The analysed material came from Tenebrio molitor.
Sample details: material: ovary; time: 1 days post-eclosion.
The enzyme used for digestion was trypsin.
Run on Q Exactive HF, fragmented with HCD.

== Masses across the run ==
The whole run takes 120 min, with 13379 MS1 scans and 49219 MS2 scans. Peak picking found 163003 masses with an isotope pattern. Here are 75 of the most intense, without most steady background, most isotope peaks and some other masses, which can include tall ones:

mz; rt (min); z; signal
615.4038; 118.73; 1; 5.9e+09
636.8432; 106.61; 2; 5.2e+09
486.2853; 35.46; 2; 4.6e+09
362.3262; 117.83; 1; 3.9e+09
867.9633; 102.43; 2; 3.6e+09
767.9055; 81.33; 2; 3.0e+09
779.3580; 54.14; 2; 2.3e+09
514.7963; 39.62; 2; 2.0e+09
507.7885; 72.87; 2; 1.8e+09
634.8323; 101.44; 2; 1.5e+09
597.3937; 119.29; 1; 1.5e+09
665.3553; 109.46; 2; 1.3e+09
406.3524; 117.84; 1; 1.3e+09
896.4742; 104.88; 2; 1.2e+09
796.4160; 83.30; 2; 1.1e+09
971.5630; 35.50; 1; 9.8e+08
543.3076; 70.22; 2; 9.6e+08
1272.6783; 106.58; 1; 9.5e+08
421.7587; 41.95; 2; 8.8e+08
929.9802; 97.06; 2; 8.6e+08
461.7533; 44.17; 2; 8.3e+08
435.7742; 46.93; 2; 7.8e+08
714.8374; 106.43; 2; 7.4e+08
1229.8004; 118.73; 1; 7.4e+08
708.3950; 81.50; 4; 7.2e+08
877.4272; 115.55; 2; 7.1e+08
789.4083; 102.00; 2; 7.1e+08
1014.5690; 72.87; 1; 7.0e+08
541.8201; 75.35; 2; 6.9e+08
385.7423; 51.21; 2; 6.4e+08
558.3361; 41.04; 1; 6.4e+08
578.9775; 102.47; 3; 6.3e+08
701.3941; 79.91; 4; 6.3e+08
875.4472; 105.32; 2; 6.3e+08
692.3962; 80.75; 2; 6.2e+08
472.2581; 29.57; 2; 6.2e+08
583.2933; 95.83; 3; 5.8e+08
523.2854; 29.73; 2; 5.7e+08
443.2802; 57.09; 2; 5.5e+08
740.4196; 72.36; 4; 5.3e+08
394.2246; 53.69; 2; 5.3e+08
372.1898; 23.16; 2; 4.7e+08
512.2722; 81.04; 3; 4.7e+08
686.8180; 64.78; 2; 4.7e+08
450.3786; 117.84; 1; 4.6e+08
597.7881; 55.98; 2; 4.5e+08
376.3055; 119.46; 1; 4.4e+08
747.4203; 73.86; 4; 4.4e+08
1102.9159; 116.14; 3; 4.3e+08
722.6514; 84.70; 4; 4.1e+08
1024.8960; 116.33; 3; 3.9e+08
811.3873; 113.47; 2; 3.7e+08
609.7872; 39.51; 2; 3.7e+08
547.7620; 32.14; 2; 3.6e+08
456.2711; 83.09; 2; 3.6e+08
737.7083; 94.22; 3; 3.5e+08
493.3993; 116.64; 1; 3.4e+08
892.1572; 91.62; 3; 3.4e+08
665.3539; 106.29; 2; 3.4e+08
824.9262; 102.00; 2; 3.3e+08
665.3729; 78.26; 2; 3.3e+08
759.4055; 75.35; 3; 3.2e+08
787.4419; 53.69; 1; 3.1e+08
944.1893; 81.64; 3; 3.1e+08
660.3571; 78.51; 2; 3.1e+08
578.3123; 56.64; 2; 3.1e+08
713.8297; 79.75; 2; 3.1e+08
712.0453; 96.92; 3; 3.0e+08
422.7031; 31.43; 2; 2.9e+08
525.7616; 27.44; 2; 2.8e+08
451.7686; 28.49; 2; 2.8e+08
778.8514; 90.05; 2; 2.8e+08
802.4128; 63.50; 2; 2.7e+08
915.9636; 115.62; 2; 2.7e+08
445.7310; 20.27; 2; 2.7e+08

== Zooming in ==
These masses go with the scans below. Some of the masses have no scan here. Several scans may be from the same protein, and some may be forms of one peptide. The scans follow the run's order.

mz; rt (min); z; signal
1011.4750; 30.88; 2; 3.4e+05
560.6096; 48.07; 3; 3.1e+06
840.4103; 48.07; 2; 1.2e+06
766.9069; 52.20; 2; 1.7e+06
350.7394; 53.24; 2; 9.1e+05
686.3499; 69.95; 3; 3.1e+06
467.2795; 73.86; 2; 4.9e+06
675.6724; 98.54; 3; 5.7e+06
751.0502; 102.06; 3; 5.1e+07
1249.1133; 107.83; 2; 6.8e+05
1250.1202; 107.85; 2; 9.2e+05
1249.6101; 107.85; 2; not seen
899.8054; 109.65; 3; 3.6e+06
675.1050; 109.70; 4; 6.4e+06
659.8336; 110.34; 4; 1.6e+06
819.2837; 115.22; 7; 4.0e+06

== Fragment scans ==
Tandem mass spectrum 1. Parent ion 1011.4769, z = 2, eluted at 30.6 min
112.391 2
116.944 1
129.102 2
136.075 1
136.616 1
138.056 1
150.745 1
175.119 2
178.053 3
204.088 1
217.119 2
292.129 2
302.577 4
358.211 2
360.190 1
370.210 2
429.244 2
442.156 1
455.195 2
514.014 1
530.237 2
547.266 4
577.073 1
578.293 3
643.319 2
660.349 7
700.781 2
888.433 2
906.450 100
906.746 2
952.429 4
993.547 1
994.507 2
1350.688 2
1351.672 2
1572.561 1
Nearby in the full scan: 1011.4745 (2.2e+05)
Candidate: unidentified

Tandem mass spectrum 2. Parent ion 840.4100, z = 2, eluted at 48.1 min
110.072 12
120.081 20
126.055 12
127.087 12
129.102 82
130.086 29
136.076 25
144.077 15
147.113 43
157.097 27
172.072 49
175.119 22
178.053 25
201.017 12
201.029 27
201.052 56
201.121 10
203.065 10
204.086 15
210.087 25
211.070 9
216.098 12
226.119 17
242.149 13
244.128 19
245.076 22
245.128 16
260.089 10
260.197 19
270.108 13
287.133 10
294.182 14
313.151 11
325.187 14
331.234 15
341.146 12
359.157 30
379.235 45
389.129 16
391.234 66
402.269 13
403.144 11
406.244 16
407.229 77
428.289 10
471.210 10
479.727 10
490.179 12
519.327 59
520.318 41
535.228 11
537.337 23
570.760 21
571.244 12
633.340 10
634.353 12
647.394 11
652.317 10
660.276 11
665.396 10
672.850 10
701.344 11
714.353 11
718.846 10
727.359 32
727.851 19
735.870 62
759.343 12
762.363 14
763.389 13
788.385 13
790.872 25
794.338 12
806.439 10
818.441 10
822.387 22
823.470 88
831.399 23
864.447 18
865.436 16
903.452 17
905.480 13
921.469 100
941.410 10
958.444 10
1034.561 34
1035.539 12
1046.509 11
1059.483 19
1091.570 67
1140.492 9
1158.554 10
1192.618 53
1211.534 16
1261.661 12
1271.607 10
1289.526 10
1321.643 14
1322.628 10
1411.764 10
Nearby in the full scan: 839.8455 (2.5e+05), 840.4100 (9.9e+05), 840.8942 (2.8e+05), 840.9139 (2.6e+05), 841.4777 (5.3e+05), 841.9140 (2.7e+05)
Candidate: VGSDETGLGTEDKPFK
Chance of being right: 99%
Not ruled out: none found
Source protein: Asparagine--tRNA ligase, cytoplasmic (GEV33_011388, A0A8J6H428)
Fragment annotation: 120.08 -> Imm-F | 129.10 -> a2 | 130.09 -> y1-NH3 | 147.11 -> y1 | 157.10 -> b2 | 226.12 -> b3-H2O | 244.13 -> b3 | 260.09 -> internal GSD | 294.18 -> y2 | 341.15 -> b4-H2O | 359.16 -> b4 | 389.13 -> internal GSDE | 391.23 -> y3 | 403.14 -> internal DETG | 519.33 -> y4 | 571.24 -> b6-H2O | 634.35 -> y5 | 718.85 -> y13^2 | 759.34 -> b8 | 762.36 -> y14^2 | 763.39 -> y6 | 790.87 -> y15^2 | 831.40 -> p-H2O^2 | 864.45 -> y7 | 903.45 -> y8-H2O | 921.47 -> y8 | 1034.56 -> y9 | 1091.57 -> y10 | 1192.62 -> y11 | 1321.64 -> y12

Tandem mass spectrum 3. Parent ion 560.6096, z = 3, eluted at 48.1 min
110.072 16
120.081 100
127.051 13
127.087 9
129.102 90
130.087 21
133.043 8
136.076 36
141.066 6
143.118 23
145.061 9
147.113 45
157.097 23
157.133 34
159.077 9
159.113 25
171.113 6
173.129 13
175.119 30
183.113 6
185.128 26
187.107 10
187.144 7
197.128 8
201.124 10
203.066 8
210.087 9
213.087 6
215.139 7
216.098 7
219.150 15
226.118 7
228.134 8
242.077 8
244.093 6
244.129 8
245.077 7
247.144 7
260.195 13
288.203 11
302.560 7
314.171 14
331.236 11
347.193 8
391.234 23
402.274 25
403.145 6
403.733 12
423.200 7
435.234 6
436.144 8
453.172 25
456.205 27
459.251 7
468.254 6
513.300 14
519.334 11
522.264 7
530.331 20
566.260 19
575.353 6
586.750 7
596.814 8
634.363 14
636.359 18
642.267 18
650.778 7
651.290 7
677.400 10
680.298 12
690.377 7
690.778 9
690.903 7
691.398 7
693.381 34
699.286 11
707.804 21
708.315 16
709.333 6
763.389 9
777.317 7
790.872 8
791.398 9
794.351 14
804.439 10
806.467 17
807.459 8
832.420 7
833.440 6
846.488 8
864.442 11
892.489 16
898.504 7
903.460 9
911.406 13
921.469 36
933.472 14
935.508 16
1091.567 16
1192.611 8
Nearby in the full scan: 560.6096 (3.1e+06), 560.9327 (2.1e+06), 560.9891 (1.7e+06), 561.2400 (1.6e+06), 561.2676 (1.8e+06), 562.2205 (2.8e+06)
The same neutral mass as scan 2, at another charge and at about the same time. Shared peaks include that scan's y4, y5, y6, y7, y8, y10, y11 and y15^2.
Candidate: VGSDETGLGTEDKPFK
Chance of being right: 99%
Not ruled out: none found
Source protein: Asparagine--tRNA ligase, cytoplasmic (GEV33_011388, A0A8J6H428)
Fragment annotation: 120.08 -> Imm-F | 129.10 -> a2 | 130.09 -> y1-NH3 | 147.11 -> y1 | 157.10 -> b2 | 226.12 -> b3-H2O | 228.13 -> internal GLG | 244.13 -> b3 | 391.23 -> y3 | 403.15 -> internal DETG | 519.33 -> y4 | 596.81 -> y11^2 | 634.36 -> y5 | 763.39 -> y6 | 790.87 -> y15^2 | 864.44 -> y7 | 903.46 -> y8-H2O | 921.47 -> y8 | 1091.57 -> y10 | 1192.61 -> y11

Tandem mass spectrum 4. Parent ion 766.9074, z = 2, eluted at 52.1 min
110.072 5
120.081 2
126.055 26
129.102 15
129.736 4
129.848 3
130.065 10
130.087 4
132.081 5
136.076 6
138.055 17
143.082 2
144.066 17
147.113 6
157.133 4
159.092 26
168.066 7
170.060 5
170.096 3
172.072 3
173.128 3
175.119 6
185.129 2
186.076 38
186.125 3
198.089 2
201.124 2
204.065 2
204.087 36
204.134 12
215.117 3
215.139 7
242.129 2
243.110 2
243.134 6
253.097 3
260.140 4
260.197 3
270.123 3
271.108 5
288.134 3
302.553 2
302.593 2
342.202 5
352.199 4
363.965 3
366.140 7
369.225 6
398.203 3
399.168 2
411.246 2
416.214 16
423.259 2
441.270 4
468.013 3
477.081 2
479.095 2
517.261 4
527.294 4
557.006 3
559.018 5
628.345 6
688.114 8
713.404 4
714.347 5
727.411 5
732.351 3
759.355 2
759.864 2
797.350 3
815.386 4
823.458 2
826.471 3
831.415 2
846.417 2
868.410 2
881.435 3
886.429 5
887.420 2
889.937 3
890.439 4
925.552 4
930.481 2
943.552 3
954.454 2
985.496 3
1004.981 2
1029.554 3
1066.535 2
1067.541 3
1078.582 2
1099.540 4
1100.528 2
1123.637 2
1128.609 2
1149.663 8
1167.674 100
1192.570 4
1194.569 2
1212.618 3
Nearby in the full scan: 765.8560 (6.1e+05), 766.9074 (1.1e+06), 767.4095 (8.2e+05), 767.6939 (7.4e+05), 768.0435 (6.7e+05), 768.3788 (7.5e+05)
Candidate: EIVVVTGTPPR + O-linked sugar of composition HexNAc1Hex1 (+365.132 Da) (site open)
Chance of being right: 90%
Not ruled out: none found
Source protein: Uncharacterized protein (GEV33_010139, A0A8J6HDV8)
Fragment annotation: 138.06 -> HexNAc fragment | 144.07 -> HexNAc fragment | 168.07 -> HexNAc-2H2O | 173.13 -> internal VT-CO | 175.12 -> y1 | 186.08 -> HexNAc-H2O | 201.12 -> internal VT | 204.09 -> HexNAc | 215.14 -> a2 | 243.13 -> b2 | 342.20 -> b3 | 352.20 -> y3-NH3 | 366.14 -> HexHexNAc | 369.23 -> y3 | 423.26 -> b4-H2O | 441.27 -> b4 | 527.29 -> y5 | 628.35 -> y6 | 727.41 -> y7 | 826.47 -> y8 | 925.55 -> y9 | 1167.67 -> Y0

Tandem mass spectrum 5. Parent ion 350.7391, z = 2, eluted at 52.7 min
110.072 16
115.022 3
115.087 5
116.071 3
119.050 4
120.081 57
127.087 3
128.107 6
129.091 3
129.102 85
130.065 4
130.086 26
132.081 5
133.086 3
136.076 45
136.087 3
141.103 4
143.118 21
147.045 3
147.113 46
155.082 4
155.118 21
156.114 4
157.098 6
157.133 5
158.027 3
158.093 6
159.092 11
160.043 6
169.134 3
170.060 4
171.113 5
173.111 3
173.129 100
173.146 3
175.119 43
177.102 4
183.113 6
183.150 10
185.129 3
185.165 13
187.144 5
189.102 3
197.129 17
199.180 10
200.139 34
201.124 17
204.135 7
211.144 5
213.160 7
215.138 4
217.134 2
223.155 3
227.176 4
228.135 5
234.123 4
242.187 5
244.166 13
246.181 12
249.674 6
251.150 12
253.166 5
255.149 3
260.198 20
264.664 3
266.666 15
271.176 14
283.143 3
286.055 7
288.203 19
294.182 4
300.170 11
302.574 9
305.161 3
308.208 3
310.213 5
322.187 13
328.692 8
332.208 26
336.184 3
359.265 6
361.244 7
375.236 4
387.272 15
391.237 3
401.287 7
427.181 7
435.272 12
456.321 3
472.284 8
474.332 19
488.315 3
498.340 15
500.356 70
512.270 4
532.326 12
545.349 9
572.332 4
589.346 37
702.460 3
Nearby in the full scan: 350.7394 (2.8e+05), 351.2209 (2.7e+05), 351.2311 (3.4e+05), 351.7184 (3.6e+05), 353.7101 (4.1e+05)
Candidate: unknown

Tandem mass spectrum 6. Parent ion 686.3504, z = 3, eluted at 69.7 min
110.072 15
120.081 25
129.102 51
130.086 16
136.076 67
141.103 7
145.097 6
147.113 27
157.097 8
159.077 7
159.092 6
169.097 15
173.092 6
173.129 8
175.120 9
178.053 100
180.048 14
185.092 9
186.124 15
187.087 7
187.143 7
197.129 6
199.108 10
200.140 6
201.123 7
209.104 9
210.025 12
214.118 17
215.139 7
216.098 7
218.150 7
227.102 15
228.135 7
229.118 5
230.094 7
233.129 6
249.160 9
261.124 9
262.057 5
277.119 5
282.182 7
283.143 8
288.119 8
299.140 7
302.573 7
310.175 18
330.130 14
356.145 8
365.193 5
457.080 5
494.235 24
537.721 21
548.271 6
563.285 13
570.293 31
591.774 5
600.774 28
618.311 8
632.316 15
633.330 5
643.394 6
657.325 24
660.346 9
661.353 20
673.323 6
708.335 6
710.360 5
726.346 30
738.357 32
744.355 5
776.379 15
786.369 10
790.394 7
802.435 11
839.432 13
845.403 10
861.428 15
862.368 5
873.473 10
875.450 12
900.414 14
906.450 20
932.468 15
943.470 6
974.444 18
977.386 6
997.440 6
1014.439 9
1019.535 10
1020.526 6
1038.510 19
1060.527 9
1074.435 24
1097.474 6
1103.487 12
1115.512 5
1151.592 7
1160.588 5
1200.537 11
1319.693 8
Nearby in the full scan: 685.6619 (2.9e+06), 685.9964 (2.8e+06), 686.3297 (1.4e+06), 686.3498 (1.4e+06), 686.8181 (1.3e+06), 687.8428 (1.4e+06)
Candidate: HAGVEPFPAIYVDGKEEAK
Chance of being right: 99%
Not ruled out: none found
Source protein: Asparagine--tRNA ligase, cytoplasmic (GEV33_011388, A0A8J6H428)
Fragment annotation: 110.07 -> Imm-H | 120.08 -> Imm-F | 129.10 -> y1-H2O | 130.09 -> y1-NH3 | 136.08 -> Imm-Y | 147.11 -> y1 | 200.14 -> y2-H2O | 201.12 -> y2-NH3 | 209.10 -> b2 | 218.15 -> y2 | 228.14 -> internal AGV | 282.18 -> internal PAI | 330.13 -> internal EEA | 365.19 -> b4 | 494.24 -> b5 | 660.35 -> y12^2 | 661.35 -> y6 | 710.36 -> a7 | 738.36 -> b7 | 776.38 -> y7 | 875.45 -> y8 | 906.45 -> b9 | 1019.54 -> b10 | 1038.51 -> y9 | 1151.59 -> y10 | 1319.69 -> y12
Probable co-eluting peptide: ATPEETAYDTFK, charge 2, m/z 686.82; its peaks: 173.09 -> b2 | 673.32 -> y5 | 744.36 -> y6 | 845.40 -> y7 | 974.44 -> y8 | 1103.49 -> y9 | 1200.54 -> y10

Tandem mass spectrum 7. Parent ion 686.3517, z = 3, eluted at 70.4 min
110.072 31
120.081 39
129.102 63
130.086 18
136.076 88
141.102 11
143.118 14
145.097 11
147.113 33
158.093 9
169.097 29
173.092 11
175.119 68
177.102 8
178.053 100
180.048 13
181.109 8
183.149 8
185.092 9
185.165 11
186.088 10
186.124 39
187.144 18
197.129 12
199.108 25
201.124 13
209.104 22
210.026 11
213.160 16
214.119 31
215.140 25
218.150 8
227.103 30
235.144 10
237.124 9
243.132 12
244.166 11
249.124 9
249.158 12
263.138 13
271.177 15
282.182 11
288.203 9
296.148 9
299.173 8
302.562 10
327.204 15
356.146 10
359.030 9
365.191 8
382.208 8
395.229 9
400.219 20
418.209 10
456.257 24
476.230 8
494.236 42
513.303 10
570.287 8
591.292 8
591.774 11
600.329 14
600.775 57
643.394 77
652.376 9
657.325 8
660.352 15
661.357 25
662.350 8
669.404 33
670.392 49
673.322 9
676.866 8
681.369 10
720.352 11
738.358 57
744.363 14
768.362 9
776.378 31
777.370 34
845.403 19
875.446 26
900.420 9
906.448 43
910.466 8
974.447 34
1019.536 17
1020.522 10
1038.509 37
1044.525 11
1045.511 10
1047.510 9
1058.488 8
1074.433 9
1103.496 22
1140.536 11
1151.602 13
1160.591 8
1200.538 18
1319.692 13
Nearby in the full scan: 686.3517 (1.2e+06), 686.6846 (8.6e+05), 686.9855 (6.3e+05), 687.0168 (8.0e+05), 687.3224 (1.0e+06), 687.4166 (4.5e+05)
The same precursor as scan 6. Recurring here: scan 6's y2, y6, y7, y8, y9, y10, y12 and y12^2.
Candidate: HAGVEPFPAIYVDGKEEAK
Chance of being right: 99%
Not ruled out: none found
Source protein: Asparagine--tRNA ligase, cytoplasmic (GEV33_011388, A0A8J6H428)
Fragment annotation: 110.07 -> Imm-H | 120.08 -> Imm-F | 129.10 -> y1-H2O | 130.09 -> y1-NH3 | 136.08 -> Imm-Y | 147.11 -> y1 | 181.11 -> a2 | 201.12 -> y2-NH3 | 209.10 -> b2 | 218.15 -> y2 | 282.18 -> internal PAI | 296.15 -> b6^2 | 365.19 -> b4 | 400.22 -> internal VDGK | 418.21 -> b8^2 | 476.23 -> y4 | 494.24 -> b5 | 591.29 -> b6 | 660.35 -> y12^2 | 661.36 -> y6 | 720.35 -> b7-H2O | 738.36 -> b7 | 776.38 -> y7 | 875.45 -> y8 | 906.45 -> b9 | 1019.54 -> b10 | 1038.51 -> y9 | 1151.60 -> y10 | 1319.69 -> y12
Probable co-eluting peptide: ATPEETAYDTFK, charge 2, m/z 686.82; its peaks: 173.09 -> b2 | 395.23 -> y3 | 673.32 -> y5 | 845.40 -> y7 | 974.45 -> y8 | 1103.50 -> y9 | 1200.54 -> y10

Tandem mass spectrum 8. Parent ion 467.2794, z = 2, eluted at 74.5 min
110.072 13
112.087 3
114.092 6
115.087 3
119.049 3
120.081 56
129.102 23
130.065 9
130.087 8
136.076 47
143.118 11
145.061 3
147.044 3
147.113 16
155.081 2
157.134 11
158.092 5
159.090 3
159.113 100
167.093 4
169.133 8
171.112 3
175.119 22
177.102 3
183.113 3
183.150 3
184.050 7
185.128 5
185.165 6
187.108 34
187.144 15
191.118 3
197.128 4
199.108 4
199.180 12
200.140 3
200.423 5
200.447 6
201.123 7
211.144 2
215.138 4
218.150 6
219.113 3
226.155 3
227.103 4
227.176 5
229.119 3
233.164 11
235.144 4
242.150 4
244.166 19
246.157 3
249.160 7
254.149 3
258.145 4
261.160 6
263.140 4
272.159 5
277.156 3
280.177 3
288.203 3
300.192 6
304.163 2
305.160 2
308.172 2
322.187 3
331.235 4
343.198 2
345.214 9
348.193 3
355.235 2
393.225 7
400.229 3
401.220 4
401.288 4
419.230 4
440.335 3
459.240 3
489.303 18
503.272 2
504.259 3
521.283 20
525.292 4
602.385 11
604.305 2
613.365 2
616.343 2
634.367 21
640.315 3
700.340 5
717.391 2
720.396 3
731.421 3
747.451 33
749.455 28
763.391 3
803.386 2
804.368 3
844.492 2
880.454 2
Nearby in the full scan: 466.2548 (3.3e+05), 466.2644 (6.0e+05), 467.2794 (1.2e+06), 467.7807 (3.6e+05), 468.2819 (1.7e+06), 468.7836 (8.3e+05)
Candidate: SVLLQAFR
Chance of being right: 99%
Not ruled out: none found
Source protein: Asparagine--tRNA ligase, cytoplasmic (GEV33_011388, A0A8J6H428)
Fragment annotation: 112.09 -> Imm-R-NH3 | 120.08 -> Imm-F | 158.09 -> y1-NH3 | 159.11 -> a2 | 175.12 -> y1 | 187.11 -> b2 | 300.19 -> b3 | 305.16 -> y2-NH3 | 322.19 -> y2 | 355.24 -> internal LLQ | 393.23 -> y3 | 503.27 -> y4-H2O | 504.26 -> y4-NH3 | 521.28 -> y4 | 634.37 -> y5 | 747.45 -> y6

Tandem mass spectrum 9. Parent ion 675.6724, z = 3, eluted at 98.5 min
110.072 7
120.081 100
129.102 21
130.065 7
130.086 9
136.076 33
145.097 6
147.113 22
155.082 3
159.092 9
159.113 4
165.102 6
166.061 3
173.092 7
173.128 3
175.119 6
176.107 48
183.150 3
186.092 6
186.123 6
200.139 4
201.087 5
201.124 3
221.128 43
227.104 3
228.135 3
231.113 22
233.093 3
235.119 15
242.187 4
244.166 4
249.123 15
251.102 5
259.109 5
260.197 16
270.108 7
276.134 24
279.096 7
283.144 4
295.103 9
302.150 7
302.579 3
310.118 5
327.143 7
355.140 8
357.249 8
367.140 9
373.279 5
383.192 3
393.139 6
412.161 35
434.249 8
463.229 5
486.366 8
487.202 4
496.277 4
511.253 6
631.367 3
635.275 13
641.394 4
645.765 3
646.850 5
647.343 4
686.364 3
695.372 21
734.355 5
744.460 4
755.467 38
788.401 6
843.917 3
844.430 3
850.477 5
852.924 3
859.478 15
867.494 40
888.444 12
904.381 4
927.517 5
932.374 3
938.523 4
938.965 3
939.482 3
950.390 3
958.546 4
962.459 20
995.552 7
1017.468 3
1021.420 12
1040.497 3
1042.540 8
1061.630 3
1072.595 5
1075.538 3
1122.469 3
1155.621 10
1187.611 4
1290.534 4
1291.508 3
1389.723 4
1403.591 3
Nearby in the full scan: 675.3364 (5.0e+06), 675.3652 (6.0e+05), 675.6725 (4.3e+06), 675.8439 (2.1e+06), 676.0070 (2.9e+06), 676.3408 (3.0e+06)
Candidate: no reliable match

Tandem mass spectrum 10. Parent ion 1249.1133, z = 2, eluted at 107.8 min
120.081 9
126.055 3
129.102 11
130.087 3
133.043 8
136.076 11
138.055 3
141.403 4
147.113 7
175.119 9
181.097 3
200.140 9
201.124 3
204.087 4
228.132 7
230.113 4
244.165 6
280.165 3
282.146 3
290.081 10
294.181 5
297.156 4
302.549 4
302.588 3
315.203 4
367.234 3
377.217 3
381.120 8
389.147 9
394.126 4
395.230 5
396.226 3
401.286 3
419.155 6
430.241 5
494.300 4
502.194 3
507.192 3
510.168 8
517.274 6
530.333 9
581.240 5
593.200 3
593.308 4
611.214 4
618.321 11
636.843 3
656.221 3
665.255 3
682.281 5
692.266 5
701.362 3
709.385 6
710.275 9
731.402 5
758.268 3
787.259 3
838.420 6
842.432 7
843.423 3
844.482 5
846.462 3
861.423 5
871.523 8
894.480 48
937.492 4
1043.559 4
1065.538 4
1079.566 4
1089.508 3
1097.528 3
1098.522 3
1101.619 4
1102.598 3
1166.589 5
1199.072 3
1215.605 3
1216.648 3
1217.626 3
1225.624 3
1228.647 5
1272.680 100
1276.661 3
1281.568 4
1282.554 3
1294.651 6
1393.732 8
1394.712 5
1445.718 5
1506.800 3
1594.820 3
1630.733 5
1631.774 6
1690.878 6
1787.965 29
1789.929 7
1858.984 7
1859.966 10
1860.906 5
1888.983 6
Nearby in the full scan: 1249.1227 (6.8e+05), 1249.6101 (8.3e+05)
Candidate: GYC[Carbamidomethyl]EVTPPSIVQTQVEGGSTLFK
Chance of being right: 98%
Not ruled out: none found
Source protein: Asparagine--tRNA ligase, cytoplasmic (GEV33_011388, A0A8J6H428)
Fragment annotation: 120.08 -> Imm-F | 129.10 -> y1-H2O | 130.09 -> y1-NH3 | 133.04 -> Imm-C(cam) | 136.08 -> Imm-Y | 147.11 -> y1 | 294.18 -> y2 | 381.12 -> b3 | 389.15 -> internal C[Carbamidomethyl]EV | 510.17 -> b4 | 682.28 -> a6 | 692.27 -> b6-H2O | 709.39 -> y7 | 710.28 -> b6 | 838.42 -> y8 | 894.48 -> y17^2 | 937.49 -> y9 | 1065.54 -> y10 | 1166.59 -> y11 | 1276.66 -> y12-H2O | 1294.65 -> y12 | 1393.73 -> y13 | 1506.80 -> y14 | 1690.88 -> y16 | 1787.97 -> y17 | 1888.98 -> y18

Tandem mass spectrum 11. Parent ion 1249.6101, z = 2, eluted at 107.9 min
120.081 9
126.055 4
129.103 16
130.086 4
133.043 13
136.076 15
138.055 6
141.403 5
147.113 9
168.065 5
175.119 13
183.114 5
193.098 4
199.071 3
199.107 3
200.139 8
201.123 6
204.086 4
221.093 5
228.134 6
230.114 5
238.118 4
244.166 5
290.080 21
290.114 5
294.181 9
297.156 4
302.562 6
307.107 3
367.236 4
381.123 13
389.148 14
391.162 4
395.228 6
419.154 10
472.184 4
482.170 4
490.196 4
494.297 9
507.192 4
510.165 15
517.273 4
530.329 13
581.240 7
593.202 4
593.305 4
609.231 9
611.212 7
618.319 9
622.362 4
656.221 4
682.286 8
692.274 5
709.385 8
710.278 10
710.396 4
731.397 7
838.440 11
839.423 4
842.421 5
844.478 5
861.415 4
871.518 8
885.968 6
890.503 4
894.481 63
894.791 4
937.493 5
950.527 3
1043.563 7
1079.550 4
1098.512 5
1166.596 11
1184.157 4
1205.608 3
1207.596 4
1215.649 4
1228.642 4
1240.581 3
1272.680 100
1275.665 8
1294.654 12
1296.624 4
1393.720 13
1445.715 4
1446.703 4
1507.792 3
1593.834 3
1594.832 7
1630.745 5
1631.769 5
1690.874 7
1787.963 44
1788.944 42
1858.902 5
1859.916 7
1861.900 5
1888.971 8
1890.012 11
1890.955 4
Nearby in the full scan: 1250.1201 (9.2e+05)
Candidate: GYC[Carbamidomethyl]EVTPPSIVQTQVEGGSTLFK picked at isotope +1
Chance of being right: 85%
Not ruled out: something else (prob. 15%)
Source protein: Asparagine--tRNA ligase, cytoplasmic (GEV33_011388, A0A8J6H428)
Fragment annotation: 120.08 -> Imm-F | 129.10 -> y1-H2O | 130.09 -> y1-NH3 | 133.04 -> Imm-C(cam) | 136.08 -> Imm-Y | 147.11 -> y1 | 193.10 -> a2 | 221.09 -> b2 | 294.18 -> y2 | 381.12 -> b3 | 389.15 -> internal C[Carbamidomethyl]EV | 395.23 -> internal VTPP | 482.17 -> a4 | 490.20 -> internal C[Carbamidomethyl]EVT | 494.30 -> internal PPSIV | 510.17 -> b4 | 581.24 -> a5 | 609.23 -> b5 | 682.29 -> a6 | 692.27 -> b6-H2O | 709.39 -> y7 | 710.28 -> b6 | 838.44 -> y8 | 885.97 -> y17-NH3^2 | 894.48 -> y17^2 | 937.49 -> y9 | 1166.60 -> y11 | 1240.58 -> p-NH3^2 | 1294.65 -> y12 | 1393.72 -> y13 | 1593.83 -> y15 | 1594.83 -> y15+i | 1690.87 -> y16 | 1787.96 -> y17 | 1888.97 -> y18

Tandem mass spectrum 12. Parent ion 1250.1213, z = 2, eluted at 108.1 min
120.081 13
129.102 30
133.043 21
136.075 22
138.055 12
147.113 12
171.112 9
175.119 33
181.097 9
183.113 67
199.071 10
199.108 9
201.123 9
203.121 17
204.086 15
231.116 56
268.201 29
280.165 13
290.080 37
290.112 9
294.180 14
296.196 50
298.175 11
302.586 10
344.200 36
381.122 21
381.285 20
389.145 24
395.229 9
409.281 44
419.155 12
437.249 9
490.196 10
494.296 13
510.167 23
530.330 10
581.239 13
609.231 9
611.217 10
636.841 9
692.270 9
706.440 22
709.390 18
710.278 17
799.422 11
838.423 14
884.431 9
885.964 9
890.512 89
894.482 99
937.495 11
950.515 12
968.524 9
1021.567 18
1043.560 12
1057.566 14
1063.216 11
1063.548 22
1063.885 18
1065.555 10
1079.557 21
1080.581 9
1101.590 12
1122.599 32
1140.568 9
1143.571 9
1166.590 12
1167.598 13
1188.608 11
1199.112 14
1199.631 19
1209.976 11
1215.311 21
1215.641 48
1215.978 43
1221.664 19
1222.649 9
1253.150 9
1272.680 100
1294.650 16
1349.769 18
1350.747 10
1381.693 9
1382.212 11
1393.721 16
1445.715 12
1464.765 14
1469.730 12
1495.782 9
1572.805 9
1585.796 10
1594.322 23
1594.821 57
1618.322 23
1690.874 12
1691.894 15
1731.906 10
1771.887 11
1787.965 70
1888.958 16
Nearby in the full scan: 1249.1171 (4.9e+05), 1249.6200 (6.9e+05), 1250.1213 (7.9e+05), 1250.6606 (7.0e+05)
Candidate: GYC[Carbamidomethyl]EVTPPSIVQTQVEGGSTLFK picked at isotope +2
Chance of being right: 98%
Not ruled out: none found
Source protein: Asparagine--tRNA ligase, cytoplasmic (GEV33_011388, A0A8J6H428)
Fragment annotation: 120.08 -> Imm-F | 129.10 -> y1-H2O | 133.04 -> Imm-C(cam) | 136.08 -> Imm-Y | 147.11 -> y1 | 280.17 -> internal VTP-H2O | 294.18 -> y2 | 298.18 -> internal VTP | 381.12 -> b3 | 389.15 -> internal C[Carbamidomethyl]EV | 395.23 -> internal VTPP | 490.20 -> internal C[Carbamidomethyl]EVT | 494.30 -> internal PPSIV | 510.17 -> b4 | 581.24 -> a5 | 609.23 -> b5 | 692.27 -> b6-H2O | 709.39 -> y7 | 710.28 -> b6 | 838.42 -> y8 | 885.96 -> y17-NH3^2 | 894.48 -> y17^2 | 937.50 -> y9 | 1065.56 -> y10 | 1166.59 -> y11 | 1167.60 -> y11+i | 1294.65 -> y12 | 1393.72 -> y13 | 1690.87 -> y16 | 1787.97 -> y17

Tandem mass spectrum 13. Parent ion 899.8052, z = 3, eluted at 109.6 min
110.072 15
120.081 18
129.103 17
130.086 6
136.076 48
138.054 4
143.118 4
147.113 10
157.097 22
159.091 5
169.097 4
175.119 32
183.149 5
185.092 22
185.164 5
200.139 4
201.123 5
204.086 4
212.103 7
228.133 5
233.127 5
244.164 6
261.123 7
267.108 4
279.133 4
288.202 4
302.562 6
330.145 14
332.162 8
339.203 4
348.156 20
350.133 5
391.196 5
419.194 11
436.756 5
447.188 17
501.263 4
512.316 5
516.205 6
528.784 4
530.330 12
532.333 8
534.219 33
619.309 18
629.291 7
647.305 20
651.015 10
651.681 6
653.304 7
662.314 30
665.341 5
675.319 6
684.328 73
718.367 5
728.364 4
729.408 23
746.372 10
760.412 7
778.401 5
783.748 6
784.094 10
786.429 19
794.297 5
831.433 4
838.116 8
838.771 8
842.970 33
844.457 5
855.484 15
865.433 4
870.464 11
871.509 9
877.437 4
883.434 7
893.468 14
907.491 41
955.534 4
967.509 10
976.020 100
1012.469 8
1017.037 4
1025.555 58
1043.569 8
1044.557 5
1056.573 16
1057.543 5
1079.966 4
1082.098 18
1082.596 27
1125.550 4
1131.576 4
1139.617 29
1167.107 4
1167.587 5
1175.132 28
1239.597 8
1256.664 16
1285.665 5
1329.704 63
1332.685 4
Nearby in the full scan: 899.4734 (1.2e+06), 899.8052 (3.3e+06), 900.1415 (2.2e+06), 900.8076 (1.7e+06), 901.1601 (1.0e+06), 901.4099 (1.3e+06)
Candidate: SPYADIVHELNPNFQVPSRPFLR picked at isotope +1
Chance of being right: 99%
Not ruled out: none found
Source protein: Asparagine--tRNA ligase, cytoplasmic (GEV33_011388, A0A8J6H428)
Fragment annotation: 110.07 -> Imm-H | 120.08 -> Imm-F | 136.08 -> Imm-Y | 157.10 -> a2 | 175.12 -> y1 | 185.09 -> b2 | 200.14 -> internal LN-CO | 212.10 -> internal NP | 228.13 -> internal LN | 233.13 -> internal PY-CO | 261.12 -> internal PY | 267.11 -> internal HE | 288.20 -> y2 | 330.15 -> b3-H2O | 332.16 -> internal PYA | 348.16 -> b3 | 350.13 -> internal YAD | 391.20 -> a4 | 419.19 -> b4 | 436.76 -> y7^2 | 447.19 -> internal PYAD | 516.21 -> b5-H2O | 532.33 -> y4 | 534.22 -> b5 | 619.31 -> a6 | 629.29 -> b6-H2O | 647.31 -> b6 | 728.36 -> b7-H2O | 729.41 -> y12^2 | 746.37 -> b7 | 786.43 -> y13^2 | 842.97 -> y14^2 | 855.48 -> y7-NH3 | 865.43 -> b8-H2O | 870.46 -> y22^3 | 883.43 -> b8 | 893.47 -> p-H2O^3 | 907.49 -> y15^2 | 967.51 -> y16-NH3^2 | 976.02 -> y16^2 | 1012.47 -> b9 | 1017.04 -> y17-NH3^2 | 1025.56 -> y17^2 | 1082.10 -> y18^2 | 1082.60 -> y9-NH3 | 1125.55 -> b10 | 1131.58 -> b20^2 | 1139.62 -> y19^2 | 1175.13 -> y20^2 | 1239.60 -> b11 | 1256.66 -> y21^2

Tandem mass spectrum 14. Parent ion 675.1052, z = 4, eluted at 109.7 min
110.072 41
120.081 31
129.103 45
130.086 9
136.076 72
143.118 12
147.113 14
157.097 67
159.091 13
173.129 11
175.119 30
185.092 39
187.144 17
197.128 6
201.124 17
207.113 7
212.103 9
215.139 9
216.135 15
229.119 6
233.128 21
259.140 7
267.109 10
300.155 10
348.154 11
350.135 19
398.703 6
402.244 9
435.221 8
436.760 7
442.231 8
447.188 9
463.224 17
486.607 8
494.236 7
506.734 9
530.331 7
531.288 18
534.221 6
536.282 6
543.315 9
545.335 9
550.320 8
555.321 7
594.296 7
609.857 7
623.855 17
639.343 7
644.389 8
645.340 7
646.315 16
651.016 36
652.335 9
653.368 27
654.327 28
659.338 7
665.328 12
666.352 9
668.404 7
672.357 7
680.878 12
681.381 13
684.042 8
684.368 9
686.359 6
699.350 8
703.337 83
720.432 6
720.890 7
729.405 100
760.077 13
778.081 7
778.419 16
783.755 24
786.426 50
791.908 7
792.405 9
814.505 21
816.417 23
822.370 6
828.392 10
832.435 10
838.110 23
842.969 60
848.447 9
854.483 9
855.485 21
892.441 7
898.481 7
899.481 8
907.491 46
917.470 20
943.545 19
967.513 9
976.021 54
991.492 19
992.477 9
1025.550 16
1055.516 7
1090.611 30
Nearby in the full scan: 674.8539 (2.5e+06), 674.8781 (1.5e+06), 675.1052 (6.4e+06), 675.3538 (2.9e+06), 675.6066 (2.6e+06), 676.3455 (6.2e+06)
Candidate: SPYADIVHELNPNFQVPSRPFLR picked at isotope +1
Chance of being right: 99%
Not ruled out: none found
Source protein: Asparagine--tRNA ligase, cytoplasmic (GEV33_011388, A0A8J6H428)
Fragment annotation: 110.07 -> Imm-H | 120.08 -> Imm-F | 136.08 -> Imm-Y | 157.10 -> a2 | 175.12 -> y1 | 185.09 -> b2 | 197.13 -> internal VP | 201.12 -> internal DI-CO | 212.10 -> internal NP | 229.12 -> internal DI | 267.11 -> internal HE | 300.16 -> internal ADI | 348.15 -> b3 | 350.14 -> internal YAD | 436.76 -> y7^2 | 447.19 -> internal PYAD | 486.61 -> y12^3 | 494.24 -> internal HELN | 534.22 -> b5 | 550.32 -> y9^2 | 623.86 -> y10^2 | 651.02 -> y16^3 | 659.34 -> internal PYADIV | 680.88 -> y11^2 | 681.38 -> y11^2+i | 684.04 -> y17^3 | 720.89 -> y12-NH3^2 | 729.41 -> y12^2 | 760.08 -> y19^3 | 783.76 -> y20^3 | 786.43 -> y13^2 | 838.11 -> y21^3 | 842.97 -> y14^2 | 855.49 -> y7-NH3 | 898.48 -> y15-H2O^2 | 907.49 -> y15^2 | 967.51 -> y16-NH3^2 | 976.02 -> y16^2 | 1025.55 -> y17^2

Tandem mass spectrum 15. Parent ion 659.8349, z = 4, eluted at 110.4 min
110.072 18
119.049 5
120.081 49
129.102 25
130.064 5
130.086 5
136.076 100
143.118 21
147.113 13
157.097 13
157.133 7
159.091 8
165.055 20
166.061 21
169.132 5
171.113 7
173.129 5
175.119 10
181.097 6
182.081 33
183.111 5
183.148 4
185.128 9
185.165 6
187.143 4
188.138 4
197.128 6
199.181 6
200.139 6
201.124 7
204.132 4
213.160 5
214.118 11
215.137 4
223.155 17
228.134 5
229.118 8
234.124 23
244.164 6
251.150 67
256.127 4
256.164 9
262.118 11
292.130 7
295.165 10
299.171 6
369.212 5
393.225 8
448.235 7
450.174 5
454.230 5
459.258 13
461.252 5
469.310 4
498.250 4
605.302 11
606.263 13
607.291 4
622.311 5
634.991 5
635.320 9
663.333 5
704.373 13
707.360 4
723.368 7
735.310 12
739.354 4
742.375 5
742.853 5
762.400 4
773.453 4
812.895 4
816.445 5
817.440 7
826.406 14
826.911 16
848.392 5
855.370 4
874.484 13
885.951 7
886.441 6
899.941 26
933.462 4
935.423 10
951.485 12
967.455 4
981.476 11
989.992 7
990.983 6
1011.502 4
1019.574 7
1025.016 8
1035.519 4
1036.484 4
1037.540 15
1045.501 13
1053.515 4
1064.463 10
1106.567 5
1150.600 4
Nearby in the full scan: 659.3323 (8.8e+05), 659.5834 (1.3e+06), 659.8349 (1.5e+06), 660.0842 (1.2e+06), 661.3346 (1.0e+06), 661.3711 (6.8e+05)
Candidate: no peptide assigned

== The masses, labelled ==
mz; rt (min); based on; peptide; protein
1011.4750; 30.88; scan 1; unlabelled; -
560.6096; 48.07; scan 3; VGSDETGLGTEDKPFK; Asparagine--tRNA ligase, cytoplasmic (A0A8J6H428)
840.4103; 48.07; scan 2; VGSDETGLGTEDKPFK; Asparagine--tRNA ligase, cytoplasmic (A0A8J6H428)
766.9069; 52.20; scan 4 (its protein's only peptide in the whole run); EIVVVTGTPPR plus O-linked sugar of composition HexNAc1Hex1 (+365.132 Da), site not determined; Uncharacterized protein (A0A8J6HDV8) (rests on one peptide)
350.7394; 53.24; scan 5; unlabelled; -
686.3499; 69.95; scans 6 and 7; HAGVEPFPAIYVDGKEEAK; Asparagine--tRNA ligase, cytoplasmic (A0A8J6H428)
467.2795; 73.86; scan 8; SVLLQAFR; Asparagine--tRNA ligase, cytoplasmic (A0A8J6H428)
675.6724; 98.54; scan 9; unlabelled; -
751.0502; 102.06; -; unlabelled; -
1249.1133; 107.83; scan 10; GYC[Carbamidomethyl]EVTPPSIVQTQVEGGSTLFK; Asparagine--tRNA ligase, cytoplasmic (A0A8J6H428)
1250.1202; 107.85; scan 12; GYC[Carbamidomethyl]EVTPPSIVQTQVEGGSTLFK picked at isotope +2; Asparagine--tRNA ligase, cytoplasmic (A0A8J6H428)
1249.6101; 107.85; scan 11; GYC[Carbamidomethyl]EVTPPSIVQTQVEGGSTLFK picked at isotope +1; Asparagine--tRNA ligase, cytoplasmic (A0A8J6H428)
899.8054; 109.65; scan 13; SPYADIVHELNPNFQVPSRPFLR picked at isotope +1; Asparagine--tRNA ligase, cytoplasmic (A0A8J6H428)
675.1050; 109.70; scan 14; SPYADIVHELNPNFQVPSRPFLR picked at isotope +1; Asparagine--tRNA ligase, cytoplasmic (A0A8J6H428)
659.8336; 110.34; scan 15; unlabelled; -
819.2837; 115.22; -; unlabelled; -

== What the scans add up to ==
- Scans 2, 3, 6, 7, 8, 10, 11, 12, 13 and 14: 5 peptides of Asparagine--tRNA ligase, cytoplasmic (GEV33_011388, A0A8J6H428). These scans cover residues 16-31, 39-57, 253-260, 267-289 and 371-393 of its 1269 residues.